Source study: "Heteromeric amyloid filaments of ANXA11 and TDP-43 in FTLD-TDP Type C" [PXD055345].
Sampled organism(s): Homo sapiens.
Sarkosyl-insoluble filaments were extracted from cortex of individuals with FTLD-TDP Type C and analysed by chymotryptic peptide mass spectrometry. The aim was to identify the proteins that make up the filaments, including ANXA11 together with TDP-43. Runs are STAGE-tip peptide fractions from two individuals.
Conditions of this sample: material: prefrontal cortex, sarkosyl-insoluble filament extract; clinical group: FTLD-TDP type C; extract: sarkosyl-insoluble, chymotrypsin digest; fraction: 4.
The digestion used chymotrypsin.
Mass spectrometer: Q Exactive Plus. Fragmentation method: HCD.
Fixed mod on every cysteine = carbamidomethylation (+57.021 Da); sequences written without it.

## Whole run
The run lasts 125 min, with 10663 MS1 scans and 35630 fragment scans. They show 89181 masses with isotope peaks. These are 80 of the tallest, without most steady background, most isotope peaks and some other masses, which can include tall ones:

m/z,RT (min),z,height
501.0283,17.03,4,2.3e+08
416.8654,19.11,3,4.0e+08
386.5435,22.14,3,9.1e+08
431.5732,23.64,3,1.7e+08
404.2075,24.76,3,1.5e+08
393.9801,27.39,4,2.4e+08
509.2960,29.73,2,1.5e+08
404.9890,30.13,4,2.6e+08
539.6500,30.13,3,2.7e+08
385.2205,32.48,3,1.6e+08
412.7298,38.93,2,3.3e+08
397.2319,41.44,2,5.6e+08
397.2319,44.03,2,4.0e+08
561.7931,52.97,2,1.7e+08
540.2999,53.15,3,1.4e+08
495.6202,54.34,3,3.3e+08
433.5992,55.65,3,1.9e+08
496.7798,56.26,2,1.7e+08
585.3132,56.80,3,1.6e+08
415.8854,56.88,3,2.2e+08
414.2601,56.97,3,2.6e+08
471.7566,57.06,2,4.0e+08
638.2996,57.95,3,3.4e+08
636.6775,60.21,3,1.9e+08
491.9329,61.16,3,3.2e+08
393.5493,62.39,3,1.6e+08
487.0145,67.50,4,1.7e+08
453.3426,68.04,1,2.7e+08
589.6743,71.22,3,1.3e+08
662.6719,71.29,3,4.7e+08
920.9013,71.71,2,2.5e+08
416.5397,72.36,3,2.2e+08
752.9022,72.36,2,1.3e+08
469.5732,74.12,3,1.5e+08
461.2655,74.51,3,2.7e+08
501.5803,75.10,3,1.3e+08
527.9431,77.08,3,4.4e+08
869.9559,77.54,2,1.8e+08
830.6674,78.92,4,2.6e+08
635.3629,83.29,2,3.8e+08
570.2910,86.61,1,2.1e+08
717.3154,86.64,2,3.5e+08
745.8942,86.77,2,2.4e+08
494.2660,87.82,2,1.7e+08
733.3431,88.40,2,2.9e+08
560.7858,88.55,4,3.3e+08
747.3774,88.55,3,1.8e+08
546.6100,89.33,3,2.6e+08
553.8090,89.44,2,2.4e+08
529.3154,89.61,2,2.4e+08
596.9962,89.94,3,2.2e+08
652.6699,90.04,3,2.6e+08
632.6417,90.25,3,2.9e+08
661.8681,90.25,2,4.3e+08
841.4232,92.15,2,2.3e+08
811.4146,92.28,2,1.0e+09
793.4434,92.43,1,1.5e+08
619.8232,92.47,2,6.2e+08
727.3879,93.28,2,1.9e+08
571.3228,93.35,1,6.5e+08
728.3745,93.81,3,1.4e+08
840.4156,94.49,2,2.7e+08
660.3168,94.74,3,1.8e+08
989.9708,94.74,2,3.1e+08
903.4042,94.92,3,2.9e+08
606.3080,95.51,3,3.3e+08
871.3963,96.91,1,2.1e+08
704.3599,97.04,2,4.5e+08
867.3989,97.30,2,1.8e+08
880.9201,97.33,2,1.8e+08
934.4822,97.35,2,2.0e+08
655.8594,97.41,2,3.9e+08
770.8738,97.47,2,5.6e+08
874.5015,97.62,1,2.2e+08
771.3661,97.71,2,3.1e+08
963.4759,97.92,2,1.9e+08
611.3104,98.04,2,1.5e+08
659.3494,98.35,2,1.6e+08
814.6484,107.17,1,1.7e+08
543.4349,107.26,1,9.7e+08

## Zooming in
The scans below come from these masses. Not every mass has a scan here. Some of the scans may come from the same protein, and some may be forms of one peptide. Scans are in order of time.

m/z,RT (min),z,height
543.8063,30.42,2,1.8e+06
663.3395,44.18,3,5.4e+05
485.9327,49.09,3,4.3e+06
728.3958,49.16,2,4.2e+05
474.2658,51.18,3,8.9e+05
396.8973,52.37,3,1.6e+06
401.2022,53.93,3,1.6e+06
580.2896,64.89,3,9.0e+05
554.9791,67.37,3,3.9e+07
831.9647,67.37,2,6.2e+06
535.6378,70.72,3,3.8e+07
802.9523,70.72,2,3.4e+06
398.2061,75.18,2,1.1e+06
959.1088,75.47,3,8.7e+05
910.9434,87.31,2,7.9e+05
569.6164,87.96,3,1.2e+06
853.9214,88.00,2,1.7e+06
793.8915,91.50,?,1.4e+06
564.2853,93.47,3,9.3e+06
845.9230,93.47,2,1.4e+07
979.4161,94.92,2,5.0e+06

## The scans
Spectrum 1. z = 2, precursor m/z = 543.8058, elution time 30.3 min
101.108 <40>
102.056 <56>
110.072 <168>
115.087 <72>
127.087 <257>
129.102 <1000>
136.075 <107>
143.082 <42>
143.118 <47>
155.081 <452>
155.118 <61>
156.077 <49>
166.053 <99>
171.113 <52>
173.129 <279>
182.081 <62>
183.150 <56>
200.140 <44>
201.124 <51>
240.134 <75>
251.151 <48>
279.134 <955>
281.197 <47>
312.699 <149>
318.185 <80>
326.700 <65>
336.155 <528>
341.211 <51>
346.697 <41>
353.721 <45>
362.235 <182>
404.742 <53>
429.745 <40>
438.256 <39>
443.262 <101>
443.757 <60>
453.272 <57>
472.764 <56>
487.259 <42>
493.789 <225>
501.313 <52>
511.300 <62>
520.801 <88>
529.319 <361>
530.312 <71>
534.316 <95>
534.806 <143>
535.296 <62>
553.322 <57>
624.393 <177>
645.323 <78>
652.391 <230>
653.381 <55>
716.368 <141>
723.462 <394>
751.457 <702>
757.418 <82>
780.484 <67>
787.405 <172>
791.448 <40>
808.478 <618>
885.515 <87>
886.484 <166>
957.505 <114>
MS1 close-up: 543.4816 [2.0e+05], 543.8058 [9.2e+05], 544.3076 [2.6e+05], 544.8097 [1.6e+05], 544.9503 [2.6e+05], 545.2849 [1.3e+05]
Explained peaks:
  182.081 y1 +Y
  279.134 y2 +P
  336.155 y3 +G
  553.322 b5
  652.391 b6 +V
  326.700 b6^2+
  751.457 b7 +V
  808.478 b8 +G
  404.742 b8^2+
  453.272 b9^2+ +P
  318.185 b6-17^2+
  791.448 b8-17
  624.393 a6
  723.462 a7
  780.484 a8
  534.806 p-18^2+
  535.296 p-17^2+
  101.108 imm K
  136.075 imm Y
Rank 1: RKGPNVVGPY
Estimated confidence: near certain, 99%
From: NADH-ubiquinone oxidoreductase chain 1 (MT-ND1, P03886)

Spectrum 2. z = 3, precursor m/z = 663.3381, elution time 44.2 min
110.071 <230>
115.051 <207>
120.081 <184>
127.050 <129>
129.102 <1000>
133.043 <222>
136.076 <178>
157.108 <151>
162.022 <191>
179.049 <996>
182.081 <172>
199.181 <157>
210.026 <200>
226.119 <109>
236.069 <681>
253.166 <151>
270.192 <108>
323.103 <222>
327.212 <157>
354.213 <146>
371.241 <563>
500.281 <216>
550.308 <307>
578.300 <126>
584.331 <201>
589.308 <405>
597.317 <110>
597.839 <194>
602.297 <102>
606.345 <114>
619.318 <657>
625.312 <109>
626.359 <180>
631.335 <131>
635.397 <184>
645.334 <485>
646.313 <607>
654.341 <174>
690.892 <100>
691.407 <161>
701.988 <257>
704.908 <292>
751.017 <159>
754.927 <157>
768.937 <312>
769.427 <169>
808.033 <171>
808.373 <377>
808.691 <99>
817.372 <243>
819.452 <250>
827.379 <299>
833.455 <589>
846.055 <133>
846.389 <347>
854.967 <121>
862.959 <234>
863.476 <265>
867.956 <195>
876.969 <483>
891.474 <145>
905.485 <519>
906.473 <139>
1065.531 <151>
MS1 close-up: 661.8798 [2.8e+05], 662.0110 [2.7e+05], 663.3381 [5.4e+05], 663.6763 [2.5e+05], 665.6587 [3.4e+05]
Explained peaks:
  179.049 y1 +C
  236.069 y2 +G
  323.103 y3 +S
  584.331 b11^2+
  704.908 b13^2+ +IQ
  768.937 b14^2+ +Q
  833.455 b15^2+ +E
  876.969 b16^2+ +S
  905.485 b17^2+ +G
  867.956 b16-18^2+
  199.181 a2
  327.212 internal-IGR
  133.043 imm C(cam)
Rank 1: IIGRGGEQISRIQQESGC
Estimated confidence: very likely, 90%
From: Far upstream element-binding protein 1 (FUBP1, Q96AE4)

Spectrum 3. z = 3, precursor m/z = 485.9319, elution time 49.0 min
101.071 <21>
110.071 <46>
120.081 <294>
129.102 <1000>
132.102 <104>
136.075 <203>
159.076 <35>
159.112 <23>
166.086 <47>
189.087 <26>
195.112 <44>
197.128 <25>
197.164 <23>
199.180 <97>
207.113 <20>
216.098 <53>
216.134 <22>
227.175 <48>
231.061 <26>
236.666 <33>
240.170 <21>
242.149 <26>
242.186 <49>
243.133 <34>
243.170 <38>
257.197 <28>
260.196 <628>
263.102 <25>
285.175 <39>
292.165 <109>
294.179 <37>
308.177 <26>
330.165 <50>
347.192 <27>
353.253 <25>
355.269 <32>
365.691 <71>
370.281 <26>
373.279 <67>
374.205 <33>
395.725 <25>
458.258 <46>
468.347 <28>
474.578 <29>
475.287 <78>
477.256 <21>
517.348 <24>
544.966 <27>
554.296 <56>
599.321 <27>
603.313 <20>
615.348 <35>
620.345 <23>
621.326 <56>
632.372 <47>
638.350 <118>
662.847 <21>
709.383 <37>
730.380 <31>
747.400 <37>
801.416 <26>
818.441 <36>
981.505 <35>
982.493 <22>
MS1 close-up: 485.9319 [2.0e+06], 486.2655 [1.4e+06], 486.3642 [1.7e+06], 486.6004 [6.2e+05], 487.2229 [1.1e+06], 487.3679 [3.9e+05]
Explained peaks:
  132.102 y1 +L
  347.192 y3 +SQ
  475.287 y4 +K
  638.350 y5 +Y
  709.383 y6 +A
  257.197 b2 +KK
  129.102 b2^2+
  370.281 b3 +I
  517.348 b4 +F
  632.372 b5 +D
  747.400 b6 +D
  374.205 b6^2+
  818.441 b7 +A
  981.505 b8 +Y
  662.847 b11^2+ +KSQ
  242.149 y2-18
  243.133 y2-17
  330.165 y3-17
  458.258 y4-17
  620.345 y5-18
  621.326 y5-17
  240.170 b2-17
  353.253 b3-17
  615.348 b5-17
  308.177 b5-17^2+
  730.380 b6-17
  365.691 b6-17^2+
  801.416 b7-17
  216.098 internal-SQ
  216.134 internal-KS
  231.061 internal-DD
  242.186 internal-KI
  263.102 internal-FD
  292.165 internal-YK
  101.071 imm Q
  120.081 imm F
  136.075 imm Y
Rank 1: KKIFDDAYKSQL
Estimated confidence: near certain, 99%
From: Vesicle-fusing ATPase (NSF, P46459)

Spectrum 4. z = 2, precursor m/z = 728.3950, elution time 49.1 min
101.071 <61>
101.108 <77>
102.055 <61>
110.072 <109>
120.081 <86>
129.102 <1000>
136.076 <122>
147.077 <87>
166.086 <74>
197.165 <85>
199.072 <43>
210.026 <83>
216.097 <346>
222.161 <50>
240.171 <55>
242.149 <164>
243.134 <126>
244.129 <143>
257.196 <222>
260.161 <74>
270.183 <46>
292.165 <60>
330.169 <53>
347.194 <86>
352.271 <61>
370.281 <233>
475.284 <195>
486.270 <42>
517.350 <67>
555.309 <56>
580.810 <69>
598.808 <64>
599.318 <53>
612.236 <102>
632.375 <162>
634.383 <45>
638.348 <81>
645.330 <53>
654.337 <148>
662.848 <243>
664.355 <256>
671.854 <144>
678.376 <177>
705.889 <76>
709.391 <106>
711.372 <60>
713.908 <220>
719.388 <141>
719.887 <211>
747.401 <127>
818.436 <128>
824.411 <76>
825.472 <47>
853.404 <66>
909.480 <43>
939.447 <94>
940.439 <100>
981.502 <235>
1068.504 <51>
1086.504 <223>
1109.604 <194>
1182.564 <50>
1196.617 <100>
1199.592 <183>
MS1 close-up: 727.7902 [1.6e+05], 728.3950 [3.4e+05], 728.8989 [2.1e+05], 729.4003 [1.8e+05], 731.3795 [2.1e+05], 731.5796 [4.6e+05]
The same neutral mass as scan 3, at another charge and at about the same time. Recurring here: scan 3's b6, b7, b8, b11^2+, y3, y4, y5 and y6.
Explained peaks:
  260.161 y2 +QL
  347.194 y3 +S
  475.284 y4 +K
  638.348 y5 +Y
  709.391 y6 +A
  824.411 y7 +D
  939.447 y8 +D
  1086.504 y9 +F
  1199.592 y10 +I
  664.355 y11^2+ +K
  257.196 b2 +KK
  370.281 b3 +I
  517.350 b4 +F
  632.375 b5 +D
  747.401 b6 +D
  818.436 b7 +A
  981.502 b8 +Y
  1109.604 b9 +K
  555.309 b9^2+
  1196.617 b10 +S
  598.808 b10^2+
  662.848 b11^2+ +Q
  242.149 y2-18
  243.134 y2-17
  330.169 y3-17
  1068.504 y9-18
  1182.564 y10-17
  240.171 b2-17
  352.271 b3-18
  654.337 b11-17^2+
  101.108 a1
  719.388 p-18^2+
  719.887 p-17^2+
  216.097 internal-SQ
  292.165 internal-YK
  101.071 imm Q
  120.081 imm F
  136.076 imm Y
Rank 1: KKIFDDAYKSQL
Estimated confidence: near certain, 99%
From: Vesicle-fusing ATPase (NSF, P46459)

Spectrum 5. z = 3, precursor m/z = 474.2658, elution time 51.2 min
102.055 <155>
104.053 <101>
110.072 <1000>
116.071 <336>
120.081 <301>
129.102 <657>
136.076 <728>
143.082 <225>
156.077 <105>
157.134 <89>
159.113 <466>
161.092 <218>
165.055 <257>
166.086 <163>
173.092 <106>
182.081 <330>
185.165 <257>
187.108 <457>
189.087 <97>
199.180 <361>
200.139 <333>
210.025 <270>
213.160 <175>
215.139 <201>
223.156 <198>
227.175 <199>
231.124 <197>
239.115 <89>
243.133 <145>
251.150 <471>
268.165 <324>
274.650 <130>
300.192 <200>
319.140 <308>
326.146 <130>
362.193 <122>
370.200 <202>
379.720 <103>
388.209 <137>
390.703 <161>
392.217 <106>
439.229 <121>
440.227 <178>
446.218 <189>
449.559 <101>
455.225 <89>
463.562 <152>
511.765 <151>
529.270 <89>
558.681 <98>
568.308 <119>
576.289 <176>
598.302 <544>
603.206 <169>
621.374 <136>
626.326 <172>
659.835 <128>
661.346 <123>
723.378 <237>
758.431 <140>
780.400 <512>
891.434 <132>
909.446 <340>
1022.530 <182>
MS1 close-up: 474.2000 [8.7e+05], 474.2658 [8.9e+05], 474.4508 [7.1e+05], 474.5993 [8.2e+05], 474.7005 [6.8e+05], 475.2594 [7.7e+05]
Explained peaks:
  392.217 y4
  529.270 y5 +H
  626.326 y6 +P
  723.378 y7 +P
  362.193 y7^2+
  780.400 y8 +G
  390.703 y8^2+
  909.446 y9 +E
  455.225 y9^2+
  1022.530 y10 +L
  511.765 y10^2+
  568.308 y11^2+ +L
  187.108 b2 +VS
  102.055 y1-18
  116.071 y2-17^2+
  891.434 y9-18
  446.218 y9-18^2+
  268.165 b3-18
  159.113 a2
  300.192 internal-SVL
  110.072 imm H
Rank 1: VSVLLEGPPHSGKT
Estimated confidence: near certain, 99%
From: Vesicle-fusing ATPase (NSF, P46459)

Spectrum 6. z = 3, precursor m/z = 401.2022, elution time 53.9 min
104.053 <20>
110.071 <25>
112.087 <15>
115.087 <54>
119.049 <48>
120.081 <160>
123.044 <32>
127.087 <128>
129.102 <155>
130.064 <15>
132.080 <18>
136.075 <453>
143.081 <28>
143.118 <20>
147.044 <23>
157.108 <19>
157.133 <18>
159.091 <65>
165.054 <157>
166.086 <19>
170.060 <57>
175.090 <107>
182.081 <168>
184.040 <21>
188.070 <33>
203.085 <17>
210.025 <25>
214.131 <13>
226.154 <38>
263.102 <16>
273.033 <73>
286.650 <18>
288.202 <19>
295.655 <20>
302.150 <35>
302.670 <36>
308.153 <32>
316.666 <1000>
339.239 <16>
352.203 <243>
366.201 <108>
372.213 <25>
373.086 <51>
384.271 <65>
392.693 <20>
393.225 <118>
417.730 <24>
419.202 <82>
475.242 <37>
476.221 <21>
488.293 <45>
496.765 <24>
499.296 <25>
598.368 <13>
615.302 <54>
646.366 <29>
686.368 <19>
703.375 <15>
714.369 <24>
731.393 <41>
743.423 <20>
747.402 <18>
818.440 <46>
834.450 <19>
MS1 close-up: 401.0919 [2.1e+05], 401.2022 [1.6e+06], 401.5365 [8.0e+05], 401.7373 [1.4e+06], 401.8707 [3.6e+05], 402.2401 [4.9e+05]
Explained peaks:
  182.081 y1 +Y
  203.085 b2 +AM
  834.450 b7
  417.730 b7^2+
  475.242 b8^2+ +D
  175.090 a2
  104.053 imm M
  120.081 imm F
  136.075 imm Y
Rank 1: AMKKIFDDAY
Estimated confidence: likely, 75%
Other candidates: something else (long shot, 25%)
From: Vesicle-fusing ATPase (NSF, P46459), if the peptide is right

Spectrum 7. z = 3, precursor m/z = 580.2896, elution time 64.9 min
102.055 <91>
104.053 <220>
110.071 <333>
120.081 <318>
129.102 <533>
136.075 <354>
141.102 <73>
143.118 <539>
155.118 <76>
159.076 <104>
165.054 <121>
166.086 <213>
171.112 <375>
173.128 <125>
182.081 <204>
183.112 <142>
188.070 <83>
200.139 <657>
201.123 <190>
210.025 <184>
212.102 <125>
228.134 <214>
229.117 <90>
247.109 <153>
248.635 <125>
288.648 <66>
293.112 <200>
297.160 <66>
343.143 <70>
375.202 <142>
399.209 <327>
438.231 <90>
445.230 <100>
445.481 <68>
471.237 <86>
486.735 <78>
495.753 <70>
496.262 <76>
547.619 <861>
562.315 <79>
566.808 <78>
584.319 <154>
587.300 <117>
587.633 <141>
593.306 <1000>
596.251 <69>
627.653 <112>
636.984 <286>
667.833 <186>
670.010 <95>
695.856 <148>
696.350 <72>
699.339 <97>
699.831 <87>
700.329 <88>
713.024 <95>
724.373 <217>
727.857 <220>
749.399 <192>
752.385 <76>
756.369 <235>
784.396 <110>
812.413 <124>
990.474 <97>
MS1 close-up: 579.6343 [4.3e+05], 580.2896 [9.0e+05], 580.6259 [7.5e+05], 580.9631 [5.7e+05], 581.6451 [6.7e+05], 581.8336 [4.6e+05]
Explained peaks:
  166.086 y1 +F
  749.399 y6
  375.202 y6^2+
  727.857 y13^2+
  399.209 b3 +QRN
  496.262 b4 +P
  248.635 b4^2+
  297.160 b5^2+ +P
  438.231 b8^2+ +PNA
  990.474 b9 +D
  288.648 b5-17^2+
  486.735 b9-18^2+
  343.143 internal-PNM
  471.237 internal-PNMK
  584.319 internal-PNMKL
  104.053 imm M
  120.081 imm F
Rank 1: QRNPPPNADPNMKLF
Estimated confidence: very likely, 90%
From: Far upstream element-binding protein 1 (FUBP1, Q96AE4)

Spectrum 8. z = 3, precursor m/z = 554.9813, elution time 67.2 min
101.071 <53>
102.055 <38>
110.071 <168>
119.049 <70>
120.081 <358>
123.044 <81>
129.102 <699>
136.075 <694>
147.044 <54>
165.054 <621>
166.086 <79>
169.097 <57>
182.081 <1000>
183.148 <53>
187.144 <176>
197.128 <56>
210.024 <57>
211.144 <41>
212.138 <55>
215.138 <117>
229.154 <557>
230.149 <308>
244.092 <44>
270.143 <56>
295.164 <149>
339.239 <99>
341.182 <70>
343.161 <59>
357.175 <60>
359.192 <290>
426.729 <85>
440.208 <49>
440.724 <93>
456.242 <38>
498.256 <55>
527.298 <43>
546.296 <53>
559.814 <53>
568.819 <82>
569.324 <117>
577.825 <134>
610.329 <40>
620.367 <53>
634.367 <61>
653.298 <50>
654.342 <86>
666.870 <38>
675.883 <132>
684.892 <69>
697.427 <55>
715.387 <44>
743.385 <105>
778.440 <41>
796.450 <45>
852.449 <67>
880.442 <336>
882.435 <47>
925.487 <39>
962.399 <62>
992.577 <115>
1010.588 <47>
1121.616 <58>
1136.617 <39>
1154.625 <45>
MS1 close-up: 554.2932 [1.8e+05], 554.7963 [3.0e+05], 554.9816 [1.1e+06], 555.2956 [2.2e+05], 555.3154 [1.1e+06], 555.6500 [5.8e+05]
Explained peaks:
  182.081 y1 +Y
  295.164 y2 +L
  230.149 b2 +TK
  359.192 b3 +E
  456.242 b4 +P
  569.324 b5 +L
  697.427 b6 +K
  527.298 b10^2+
  1154.625 b11 +T
  577.825 b11^2+
  634.367 b12^2+ +I
  684.892 b13^2+ +T
  212.138 b2-18
  341.182 b3-18
  1136.617 b11-18
  568.819 b11-18^2+
  675.883 b13-18^2+
  270.143 internal-PAT
  339.239 internal-PLK
  357.175 internal-PATS
  102.055 imm E
  136.075 imm Y
Rank 1: TKEPLKPATSTITLY
Estimated confidence: near certain, 99%
From: NADH-ubiquinone oxidoreductase chain 1 (MT-ND1, P03886)

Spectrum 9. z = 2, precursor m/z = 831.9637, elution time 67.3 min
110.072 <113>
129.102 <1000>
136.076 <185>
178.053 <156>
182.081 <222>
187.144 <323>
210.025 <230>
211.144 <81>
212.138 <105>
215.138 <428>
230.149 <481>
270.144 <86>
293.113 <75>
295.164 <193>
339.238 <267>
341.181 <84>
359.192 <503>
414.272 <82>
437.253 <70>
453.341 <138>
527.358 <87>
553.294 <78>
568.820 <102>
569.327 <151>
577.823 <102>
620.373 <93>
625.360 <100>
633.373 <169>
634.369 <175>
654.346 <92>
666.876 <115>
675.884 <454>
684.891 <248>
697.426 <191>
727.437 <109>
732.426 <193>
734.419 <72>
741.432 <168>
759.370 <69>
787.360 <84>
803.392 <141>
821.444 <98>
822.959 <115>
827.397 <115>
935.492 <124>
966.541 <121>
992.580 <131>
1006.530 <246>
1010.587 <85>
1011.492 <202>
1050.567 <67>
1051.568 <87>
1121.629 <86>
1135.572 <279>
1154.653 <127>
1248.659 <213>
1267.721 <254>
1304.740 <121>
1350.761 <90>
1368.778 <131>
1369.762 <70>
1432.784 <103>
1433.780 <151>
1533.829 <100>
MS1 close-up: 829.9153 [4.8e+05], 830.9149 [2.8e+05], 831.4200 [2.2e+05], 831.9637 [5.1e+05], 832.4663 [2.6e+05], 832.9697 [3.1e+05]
Same neutral mass as scan 8, in a different charge state and at about the same time. Recurring here: scan 8's b3, b5, b6, b11^2+, b12^2+, b13^2+, y1 and y2.
Explained peaks:
  182.081 y1 +Y
  295.164 y2 +L
  1304.740 y12
  1433.780 y13 +E
  230.149 b2 +TK
  359.192 b3 +E
  569.327 b5 +PL
  697.426 b6 +K
  1154.653 b11
  577.823 b11^2+
  1267.721 b12 +I
  634.369 b12^2+
  1368.778 b13 +T
  684.891 b13^2+
  741.432 b14^2+ +L
  212.138 b2-18
  341.181 b3-18
  568.820 b11-18^2+
  625.360 b12-18^2+
  1350.761 b13-18
  675.884 b13-18^2+
  732.426 b14-18^2+
  822.959 p-18^2+
  187.144 internal-TI-28
  211.144 internal-PL
  215.138 internal-TI
  270.144 internal-PAT
  339.238 internal-PLK
  136.076 imm Y
Rank 1: TKEPLKPATSTITLY
Estimated confidence: very likely, 90%
From: NADH-ubiquinone oxidoreductase chain 1 (MT-ND1, P03886)
Probably co-isolated: KTALLEANSTPVRVY (2+, m/z 831.46): b4 414.272, y3 437.253, b5 527.358, y5 633.373, b7 727.437, y6 734.419, y7 821.444, y8 935.492, y9 1006.530, y10 1135.572, y11 1248.659, y13 1432.784, y14 1533.829

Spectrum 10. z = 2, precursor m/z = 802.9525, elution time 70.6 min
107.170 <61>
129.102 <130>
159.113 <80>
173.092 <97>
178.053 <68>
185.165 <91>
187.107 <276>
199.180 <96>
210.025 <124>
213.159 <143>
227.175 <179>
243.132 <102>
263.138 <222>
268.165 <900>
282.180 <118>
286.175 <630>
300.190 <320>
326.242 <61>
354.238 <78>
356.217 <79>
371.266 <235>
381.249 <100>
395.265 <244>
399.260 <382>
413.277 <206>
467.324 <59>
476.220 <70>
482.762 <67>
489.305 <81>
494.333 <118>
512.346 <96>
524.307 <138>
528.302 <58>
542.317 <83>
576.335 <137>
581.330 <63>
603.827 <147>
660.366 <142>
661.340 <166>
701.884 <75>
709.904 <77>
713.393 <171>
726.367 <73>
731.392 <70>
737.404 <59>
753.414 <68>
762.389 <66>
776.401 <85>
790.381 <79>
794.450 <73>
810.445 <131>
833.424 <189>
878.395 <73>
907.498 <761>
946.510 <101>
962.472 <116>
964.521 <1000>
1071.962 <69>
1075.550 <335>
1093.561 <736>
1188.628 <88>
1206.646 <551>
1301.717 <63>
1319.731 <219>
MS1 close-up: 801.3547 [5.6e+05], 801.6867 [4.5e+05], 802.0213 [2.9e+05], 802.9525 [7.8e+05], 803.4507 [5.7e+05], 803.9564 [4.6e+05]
Compared with scan 5, this peptide measures about 184.11 Da heavier. Shared peaks include scan 5's b2. Shifted by that mass: scan 5's y4 to 576.335 (y6 here), y5 to 713.393 (y7 here), y6 to 810.445 (y8 here), y7 to 907.498 (y9 here), y8 to 964.521 (y10 here).
Explained peaks:
  489.305 y5
  576.335 y6 +S
  713.393 y7 +H
  810.445 y8 +P
  907.498 y9 +P
  964.521 y10 +G
  482.762 y10^2+
  1093.561 y11 +E
  1206.646 y12 +L
  603.827 y12^2+
  1319.731 y13 +L
  660.366 y13^2+
  709.904 y14^2+ +V
  753.414 y15^2+ +S
  187.107 b2 +VS
  286.175 b3 +V
  399.260 b4 +L
  512.346 b5 +L
  1301.717 b13
  701.884 b14^2+ +T
  737.404 b15^2+ +A
  946.510 y10-18
  1075.550 y11-18
  1188.628 y12-18
  268.165 b3-18
  381.249 b4-18
  494.333 b5-18
  159.113 a2
  371.266 a4
  173.092 internal-TA
  185.165 internal-VL-28
  199.180 internal-LL-28
  213.159 internal-VL
  227.175 internal-LL
  243.132 internal-LE
  282.180 internal-SVL-18
  300.190 internal-SVL
  326.242 internal-VLL
  356.217 internal-LLE
  413.277 internal-SVLL
Rank 1: VSVLLEGPPHSGKTAL
Estimated confidence: near certain, 99%
From: Vesicle-fusing ATPase (NSF, P46459)

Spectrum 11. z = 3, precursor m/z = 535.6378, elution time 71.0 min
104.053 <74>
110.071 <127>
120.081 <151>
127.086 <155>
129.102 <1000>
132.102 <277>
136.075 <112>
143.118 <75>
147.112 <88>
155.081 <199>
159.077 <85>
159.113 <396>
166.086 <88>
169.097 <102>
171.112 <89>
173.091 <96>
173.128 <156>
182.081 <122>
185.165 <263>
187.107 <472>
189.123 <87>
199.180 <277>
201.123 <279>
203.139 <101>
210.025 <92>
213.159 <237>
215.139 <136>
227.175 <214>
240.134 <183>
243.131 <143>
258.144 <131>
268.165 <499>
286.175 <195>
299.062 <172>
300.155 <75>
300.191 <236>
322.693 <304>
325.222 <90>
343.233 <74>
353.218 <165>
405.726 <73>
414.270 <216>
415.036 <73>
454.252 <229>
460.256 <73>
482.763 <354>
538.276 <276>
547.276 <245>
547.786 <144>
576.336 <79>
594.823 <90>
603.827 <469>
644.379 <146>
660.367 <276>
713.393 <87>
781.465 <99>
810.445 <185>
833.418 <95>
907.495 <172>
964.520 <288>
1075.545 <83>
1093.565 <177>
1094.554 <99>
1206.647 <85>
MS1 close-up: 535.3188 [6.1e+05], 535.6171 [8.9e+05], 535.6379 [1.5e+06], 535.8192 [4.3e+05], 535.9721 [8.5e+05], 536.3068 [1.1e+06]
Same neutral mass as scan 10, at another charge and at about the same time. Recurring here: that scan's y8, y9, y10, y10^2+, y11, y12, y12^2+ and y13^2+.
Explained peaks:
  132.102 y1 +L
  203.139 y2 +A
  576.336 y6
  713.393 y7 +H
  810.445 y8 +P
  405.726 y8^2+
  907.495 y9 +P
  454.252 y9^2+
  964.520 y10 +G
  482.763 y10^2+
  1093.565 y11 +E
  1206.647 y12 +L
  603.827 y12^2+
  660.367 y13^2+ +L
  187.107 b2 +VS
  286.175 b3 +V
  414.270 y4-18
  1075.545 y11-18
  538.276 y11-18^2+
  594.823 y12-18^2+
  169.097 b2-18
  268.165 b3-18
  159.113 a2
  127.086 internal-GP-28
  155.081 internal-GP
  173.091 internal-TA
  185.165 internal-VL-28
  199.180 internal-LL-28
  213.159 internal-VL
  215.139 internal-LE-28
  227.175 internal-LL
  243.131 internal-LE
  300.155 internal-LEG
  300.191 internal-SVL
  110.071 imm H
Rank 1: VSVLLEGPPHSGKTAL
Estimated confidence: near certain, 99%
From: Vesicle-fusing ATPase (NSF, P46459)

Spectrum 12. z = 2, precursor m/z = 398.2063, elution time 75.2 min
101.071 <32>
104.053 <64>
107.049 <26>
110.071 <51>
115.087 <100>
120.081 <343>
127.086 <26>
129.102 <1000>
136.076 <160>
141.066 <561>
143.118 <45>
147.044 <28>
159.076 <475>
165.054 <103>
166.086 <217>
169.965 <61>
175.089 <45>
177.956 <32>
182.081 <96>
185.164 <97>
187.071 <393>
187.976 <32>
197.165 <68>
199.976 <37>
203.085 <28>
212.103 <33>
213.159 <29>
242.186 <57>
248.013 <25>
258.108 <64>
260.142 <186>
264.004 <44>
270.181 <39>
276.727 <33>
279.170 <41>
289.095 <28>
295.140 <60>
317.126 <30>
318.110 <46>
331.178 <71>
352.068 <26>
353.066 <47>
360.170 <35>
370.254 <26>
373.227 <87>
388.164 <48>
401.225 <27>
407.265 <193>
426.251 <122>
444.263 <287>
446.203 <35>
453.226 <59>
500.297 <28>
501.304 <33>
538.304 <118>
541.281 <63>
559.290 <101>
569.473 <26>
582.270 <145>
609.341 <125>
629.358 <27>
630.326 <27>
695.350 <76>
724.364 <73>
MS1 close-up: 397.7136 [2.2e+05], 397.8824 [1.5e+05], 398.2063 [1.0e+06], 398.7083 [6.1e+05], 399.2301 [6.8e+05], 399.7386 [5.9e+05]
Explained peaks:
  166.086 y1 +F
  279.170 y2 +L
  407.265 y3 +K
  538.304 y4 +M
  609.341 y5 +A
  724.364 y6 +D
  187.071 b2 +AD
  258.108 b3 +A
  630.326 b6 +MKL
  159.076 a2
  318.110 internal-DAM
  331.178 internal-AMK
  373.227 internal-MKL
  444.263 internal-AMKL
  446.203 internal-DAMK
  104.053 imm M
  120.081 imm F
Rank 1: ADAMKLF
Estimated confidence: near certain, 99%
From: NADH-ubiquinone oxidoreductase chain 1 (MT-ND1, P03886)

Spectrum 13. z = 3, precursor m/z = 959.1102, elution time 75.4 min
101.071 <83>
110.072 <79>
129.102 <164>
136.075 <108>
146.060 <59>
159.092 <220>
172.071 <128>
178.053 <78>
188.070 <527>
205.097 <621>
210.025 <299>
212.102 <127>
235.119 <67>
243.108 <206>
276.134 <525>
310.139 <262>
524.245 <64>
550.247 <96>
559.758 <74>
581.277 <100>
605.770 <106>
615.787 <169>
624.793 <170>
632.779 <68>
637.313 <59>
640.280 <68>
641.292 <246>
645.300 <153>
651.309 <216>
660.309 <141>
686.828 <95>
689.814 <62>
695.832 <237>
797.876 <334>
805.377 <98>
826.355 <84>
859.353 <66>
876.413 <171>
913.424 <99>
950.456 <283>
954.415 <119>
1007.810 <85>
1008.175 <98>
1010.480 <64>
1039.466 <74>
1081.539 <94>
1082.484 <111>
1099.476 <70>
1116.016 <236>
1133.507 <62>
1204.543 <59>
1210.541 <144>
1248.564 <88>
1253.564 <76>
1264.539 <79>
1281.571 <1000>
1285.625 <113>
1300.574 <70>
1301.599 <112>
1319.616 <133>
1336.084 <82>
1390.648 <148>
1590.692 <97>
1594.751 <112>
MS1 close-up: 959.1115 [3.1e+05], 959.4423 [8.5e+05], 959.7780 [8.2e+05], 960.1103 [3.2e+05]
Explained peaks:
  205.097 y1 +W
  276.134 y2 +A
  645.300 y6
  1285.625 y13
  1594.751 y16 +PPD
  797.876 y16^2+
  172.071 b2 +GN
  243.108 b3 +A
  640.280 b6 +YPH
  826.355 b7 +W
  954.415 b8 +Q
  1082.484 b9 +Q
  1210.541 b10 +Q
  605.770 b10^2+
  1281.571 b11 +A
  641.292 b11^2+
  689.814 b12^2+ +P
  1590.692 b14 +PD
  1116.016 b21^2+
  1300.574 b25^2+
  1264.539 b11-17
  632.779 b11-17^2+
  212.102 internal-PN
  235.119 internal-PH
  310.139 internal-PPD
  805.377 internal-PHWQQQ
  101.071 imm Q
  110.072 imm H
  136.075 imm Y
  159.092 imm W
Rank 1: GNAYPHWQQQAPPDPAKAGTDPNSAAW
Estimated confidence: near certain, 99%
From: Far upstream element-binding protein 1 (FUBP1, Q96AE4)

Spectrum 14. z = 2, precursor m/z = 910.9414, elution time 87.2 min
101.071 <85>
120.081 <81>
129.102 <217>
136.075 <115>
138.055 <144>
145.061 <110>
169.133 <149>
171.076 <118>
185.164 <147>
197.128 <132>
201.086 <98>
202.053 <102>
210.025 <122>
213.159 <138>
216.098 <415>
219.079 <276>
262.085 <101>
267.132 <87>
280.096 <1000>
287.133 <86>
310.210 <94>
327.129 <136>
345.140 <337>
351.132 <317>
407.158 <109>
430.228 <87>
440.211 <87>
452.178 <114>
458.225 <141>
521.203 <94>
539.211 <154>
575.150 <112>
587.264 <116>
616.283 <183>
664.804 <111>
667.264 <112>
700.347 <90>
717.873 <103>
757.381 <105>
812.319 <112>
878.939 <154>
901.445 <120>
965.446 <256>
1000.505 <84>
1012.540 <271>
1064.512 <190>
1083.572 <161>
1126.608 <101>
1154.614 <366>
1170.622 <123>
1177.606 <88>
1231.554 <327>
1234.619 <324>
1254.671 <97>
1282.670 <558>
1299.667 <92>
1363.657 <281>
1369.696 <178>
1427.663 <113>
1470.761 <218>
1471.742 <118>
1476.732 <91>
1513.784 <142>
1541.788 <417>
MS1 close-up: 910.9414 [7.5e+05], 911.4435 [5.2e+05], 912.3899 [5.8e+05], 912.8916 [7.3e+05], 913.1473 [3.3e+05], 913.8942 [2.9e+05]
Explained peaks:
  280.096 y2 +M(ox)N
  351.132 y3 +A
  452.178 y4 +T
  539.211 y5 +S
  667.264 y6 +Q
  965.446 y9 +RAA
  1064.512 y10 +V
  1177.606 y11 +L
  1234.619 y12 +G
  1363.657 y13 +E
  1476.732 y14 +L
  145.061 b2 +SG
  216.098 b3 +A
  345.140 b4 +E
  458.225 b5 +L
  587.264 b6 +E
  1012.540 b10
  1083.572 b11 +A
  1154.614 b12 +A
  1282.670 b13 +Q
  1369.696 b14 +S
  1470.761 b15 +T
  1541.788 b16 +A
  262.085 y2-18
  287.133 y3-64
  521.203 y5-18
  901.445 y9-64
  1170.622 y12-64
  1299.667 y13-64
  327.129 b4-18
  440.211 b5-18
  430.228 a5
  1254.671 a13
  1513.784 a16
  878.939 p-64^2+
  185.164 internal-LV-28
  201.086 internal-AE
  213.159 internal-LV
  219.079 internal-AM(ox)
  407.158 internal-STAM(ox)
  101.071 imm Q
Rank 1: SGAELEGLVRAAQSTAM(ox)N
Estimated confidence: near certain, 99%
From: Vesicle-fusing ATPase (NSF, P46459)

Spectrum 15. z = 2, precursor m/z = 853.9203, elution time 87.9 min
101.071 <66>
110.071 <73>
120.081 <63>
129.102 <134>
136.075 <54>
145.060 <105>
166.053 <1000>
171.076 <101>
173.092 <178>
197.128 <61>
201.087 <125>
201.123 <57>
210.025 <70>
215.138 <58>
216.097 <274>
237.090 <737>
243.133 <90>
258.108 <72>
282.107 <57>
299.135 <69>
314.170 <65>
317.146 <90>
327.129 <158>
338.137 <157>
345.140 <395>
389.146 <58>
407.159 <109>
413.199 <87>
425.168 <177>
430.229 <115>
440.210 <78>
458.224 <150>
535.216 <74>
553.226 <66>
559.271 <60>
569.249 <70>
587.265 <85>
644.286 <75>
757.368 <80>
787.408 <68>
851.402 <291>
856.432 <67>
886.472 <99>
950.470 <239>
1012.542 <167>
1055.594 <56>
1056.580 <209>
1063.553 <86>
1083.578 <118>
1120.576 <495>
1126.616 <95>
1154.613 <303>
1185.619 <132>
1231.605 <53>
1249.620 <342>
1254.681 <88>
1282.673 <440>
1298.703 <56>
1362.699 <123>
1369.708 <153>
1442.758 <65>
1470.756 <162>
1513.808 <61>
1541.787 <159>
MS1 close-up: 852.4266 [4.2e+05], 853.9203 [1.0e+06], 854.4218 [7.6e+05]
Against scan 14, this peptide measures about 114.04 Da lighter. Recurring here: scan 14's b6, b10, b11, b12, b13, b14, b15 and b16. Shifted by that mass: scan 14's y2 to 166.053 (y1 here), y3 to 237.090 (y2 here), y4 to 338.137 (y3 here), y5 to 425.168 (y4 here), y6 to 553.226 (y5 here).
Explained peaks:
  166.053 y1 +M(ox)
  237.090 y2 +A
  338.137 y3 +T
  425.168 y4 +S
  553.226 y5 +Q
  851.402 y8 +RAA
  950.470 y9 +V
  1063.553 y10 +L
  1120.576 y11 +G
  1249.620 y12 +E
  1362.699 y13 +L
  145.060 b2 +SG
  216.097 b3 +A
  345.140 b4 +E
  458.224 b5 +L
  587.265 b6 +E
  644.286 b7 +G
  757.368 b8 +L
  856.432 b9 +V
  1012.542 b10 +R
  1083.578 b11 +A
  1154.613 b12 +A
  1282.673 b13 +Q
  1369.708 b14 +S
  1470.756 b15 +T
  1541.787 b16 +A
  173.092 y2-64
  407.159 y4-18
  535.216 y5-18
  787.408 y8-64
  886.472 y9-64
  1056.580 y11-64
  1185.619 y12-64
  1231.605 y12-18
  1298.703 y13-64
  327.129 b4-18
  440.210 b5-18
  317.146 a4
  430.229 a5
  559.271 a6
  1126.616 a12
  1254.681 a13
  1442.758 a15
  201.087 internal-AE
  215.138 internal-EL-28
  243.133 internal-EL
  258.108 internal-GAE
  314.170 internal-AEL
  101.071 imm Q
Rank 1: SGAELEGLVRAAQSTAM(ox)
Estimated confidence: near certain, 99%
From: Vesicle-fusing ATPase (NSF, P46459)

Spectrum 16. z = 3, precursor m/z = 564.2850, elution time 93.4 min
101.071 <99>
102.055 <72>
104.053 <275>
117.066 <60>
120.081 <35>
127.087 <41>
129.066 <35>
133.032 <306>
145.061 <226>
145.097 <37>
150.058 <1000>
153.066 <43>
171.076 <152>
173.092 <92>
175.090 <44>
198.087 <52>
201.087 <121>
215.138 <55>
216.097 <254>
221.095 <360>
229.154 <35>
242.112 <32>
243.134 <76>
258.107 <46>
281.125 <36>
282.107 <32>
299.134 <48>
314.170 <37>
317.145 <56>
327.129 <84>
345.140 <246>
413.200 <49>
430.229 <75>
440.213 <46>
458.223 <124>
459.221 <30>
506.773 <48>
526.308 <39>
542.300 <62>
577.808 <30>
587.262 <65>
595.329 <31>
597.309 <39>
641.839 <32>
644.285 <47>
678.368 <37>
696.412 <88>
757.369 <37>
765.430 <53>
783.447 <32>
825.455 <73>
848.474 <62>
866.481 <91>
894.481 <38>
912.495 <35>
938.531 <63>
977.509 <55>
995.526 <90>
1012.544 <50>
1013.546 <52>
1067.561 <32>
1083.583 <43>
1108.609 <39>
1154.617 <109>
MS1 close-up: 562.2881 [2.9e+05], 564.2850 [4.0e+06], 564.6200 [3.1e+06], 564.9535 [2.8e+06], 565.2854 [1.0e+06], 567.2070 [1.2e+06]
Compared with scan 15, this peptide measures about 15.99 Da lighter. Recurring here: scan 15's b4, b5, b6, b7, b8, b10, b11 and b12. Shifted by that mass: scan 15's y1 to 150.058, y2 to 221.095.
Explained peaks:
  150.058 y1 +M
  221.095 y2 +A
  145.061 b2 +SG
  216.097 b3 +A
  345.140 b4 +E
  458.223 b5 +L
  587.262 b6 +E
  644.285 b7 +G
  757.369 b8 +L
  1012.544 b10 +VR
  506.773 b10^2+
  1083.583 b11 +A
  542.300 b11^2+
  1154.617 b12 +A
  577.808 b12^2+
  641.839 b13^2+ +Q
  459.221 y9-17^2+
  198.087 b3-18
  327.129 b4-18
  440.213 b5-18
  995.526 b10-17
  117.066 a2
  317.145 a4
  430.229 a5
  129.066 internal-GA
  145.097 internal-TA-28
  173.092 internal-TA
  201.087 internal-AE
  215.138 internal-EL-28
  243.134 internal-EL
  258.107 internal-GAE
  314.170 internal-AEL
  101.071 imm Q
  102.055 imm E
  104.053 imm M
  1013.546 b10 isotope
Rank 1: SGAELEGLVRAAQSTAM
Estimated confidence: near certain, 99%
From: Vesicle-fusing ATPase (NSF, P46459)

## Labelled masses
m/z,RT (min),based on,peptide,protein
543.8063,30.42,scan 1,RKGPNVVGPY,MT-ND1
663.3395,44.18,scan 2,IIGRGGEQISRIQQESGC,FUBP1
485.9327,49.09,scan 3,KKIFDDAYKSQL,NSF
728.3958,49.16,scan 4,KKIFDDAYKSQL,NSF
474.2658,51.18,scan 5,VSVLLEGPPHSGKT,NSF
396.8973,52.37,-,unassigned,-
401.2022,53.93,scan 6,AMKKIFDDAY (uncertain),"NSF, if the peptide is right"
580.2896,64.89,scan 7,QRNPPPNADPNMKLF,FUBP1
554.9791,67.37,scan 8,TKEPLKPATSTITLY,MT-ND1
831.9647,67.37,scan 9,TKEPLKPATSTITLY,MT-ND1
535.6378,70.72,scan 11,VSVLLEGPPHSGKTAL,NSF
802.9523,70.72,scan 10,VSVLLEGPPHSGKTAL,NSF
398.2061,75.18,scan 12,ADAMKLF,MT-ND1
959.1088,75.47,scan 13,GNAYPHWQQQAPPDPAKAGTDPNSAAW,FUBP1
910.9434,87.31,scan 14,SGAELEGLVRAAQSTAM(ox)N,NSF
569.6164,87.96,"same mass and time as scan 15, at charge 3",SGAELEGLVRAAQSTAM(ox),NSF
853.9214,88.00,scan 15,SGAELEGLVRAAQSTAM(ox),NSF
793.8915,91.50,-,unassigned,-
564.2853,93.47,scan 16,SGAELEGLVRAAQSTAM,NSF
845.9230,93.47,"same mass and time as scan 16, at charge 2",SGAELEGLVRAAQSTAM,NSF
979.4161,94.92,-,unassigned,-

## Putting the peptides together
- Scans 1, 8, 9 and 12: 3 peptides of NADH-ubiquinone oxidoreductase chain 1 (MT-ND1, P03886). These scans cover residues 34-43 and 50-71 of its 318 residues.
- Scans 2, 7 and 13: 3 peptides of Far upstream element-binding protein 1 (FUBP1, Q96AE4). These scans cover residues 115-132, 413-427 and 511-537 of its 644 residues.
- Scans 3, 4, 5, 10, 11, 14, 15 and 16: 5 peptides of Vesicle-fusing ATPase (NSF, P46459). These scans cover residues 437-454, 537-552 and 586-597 of its 744 residues. Scan 6 may belong here too.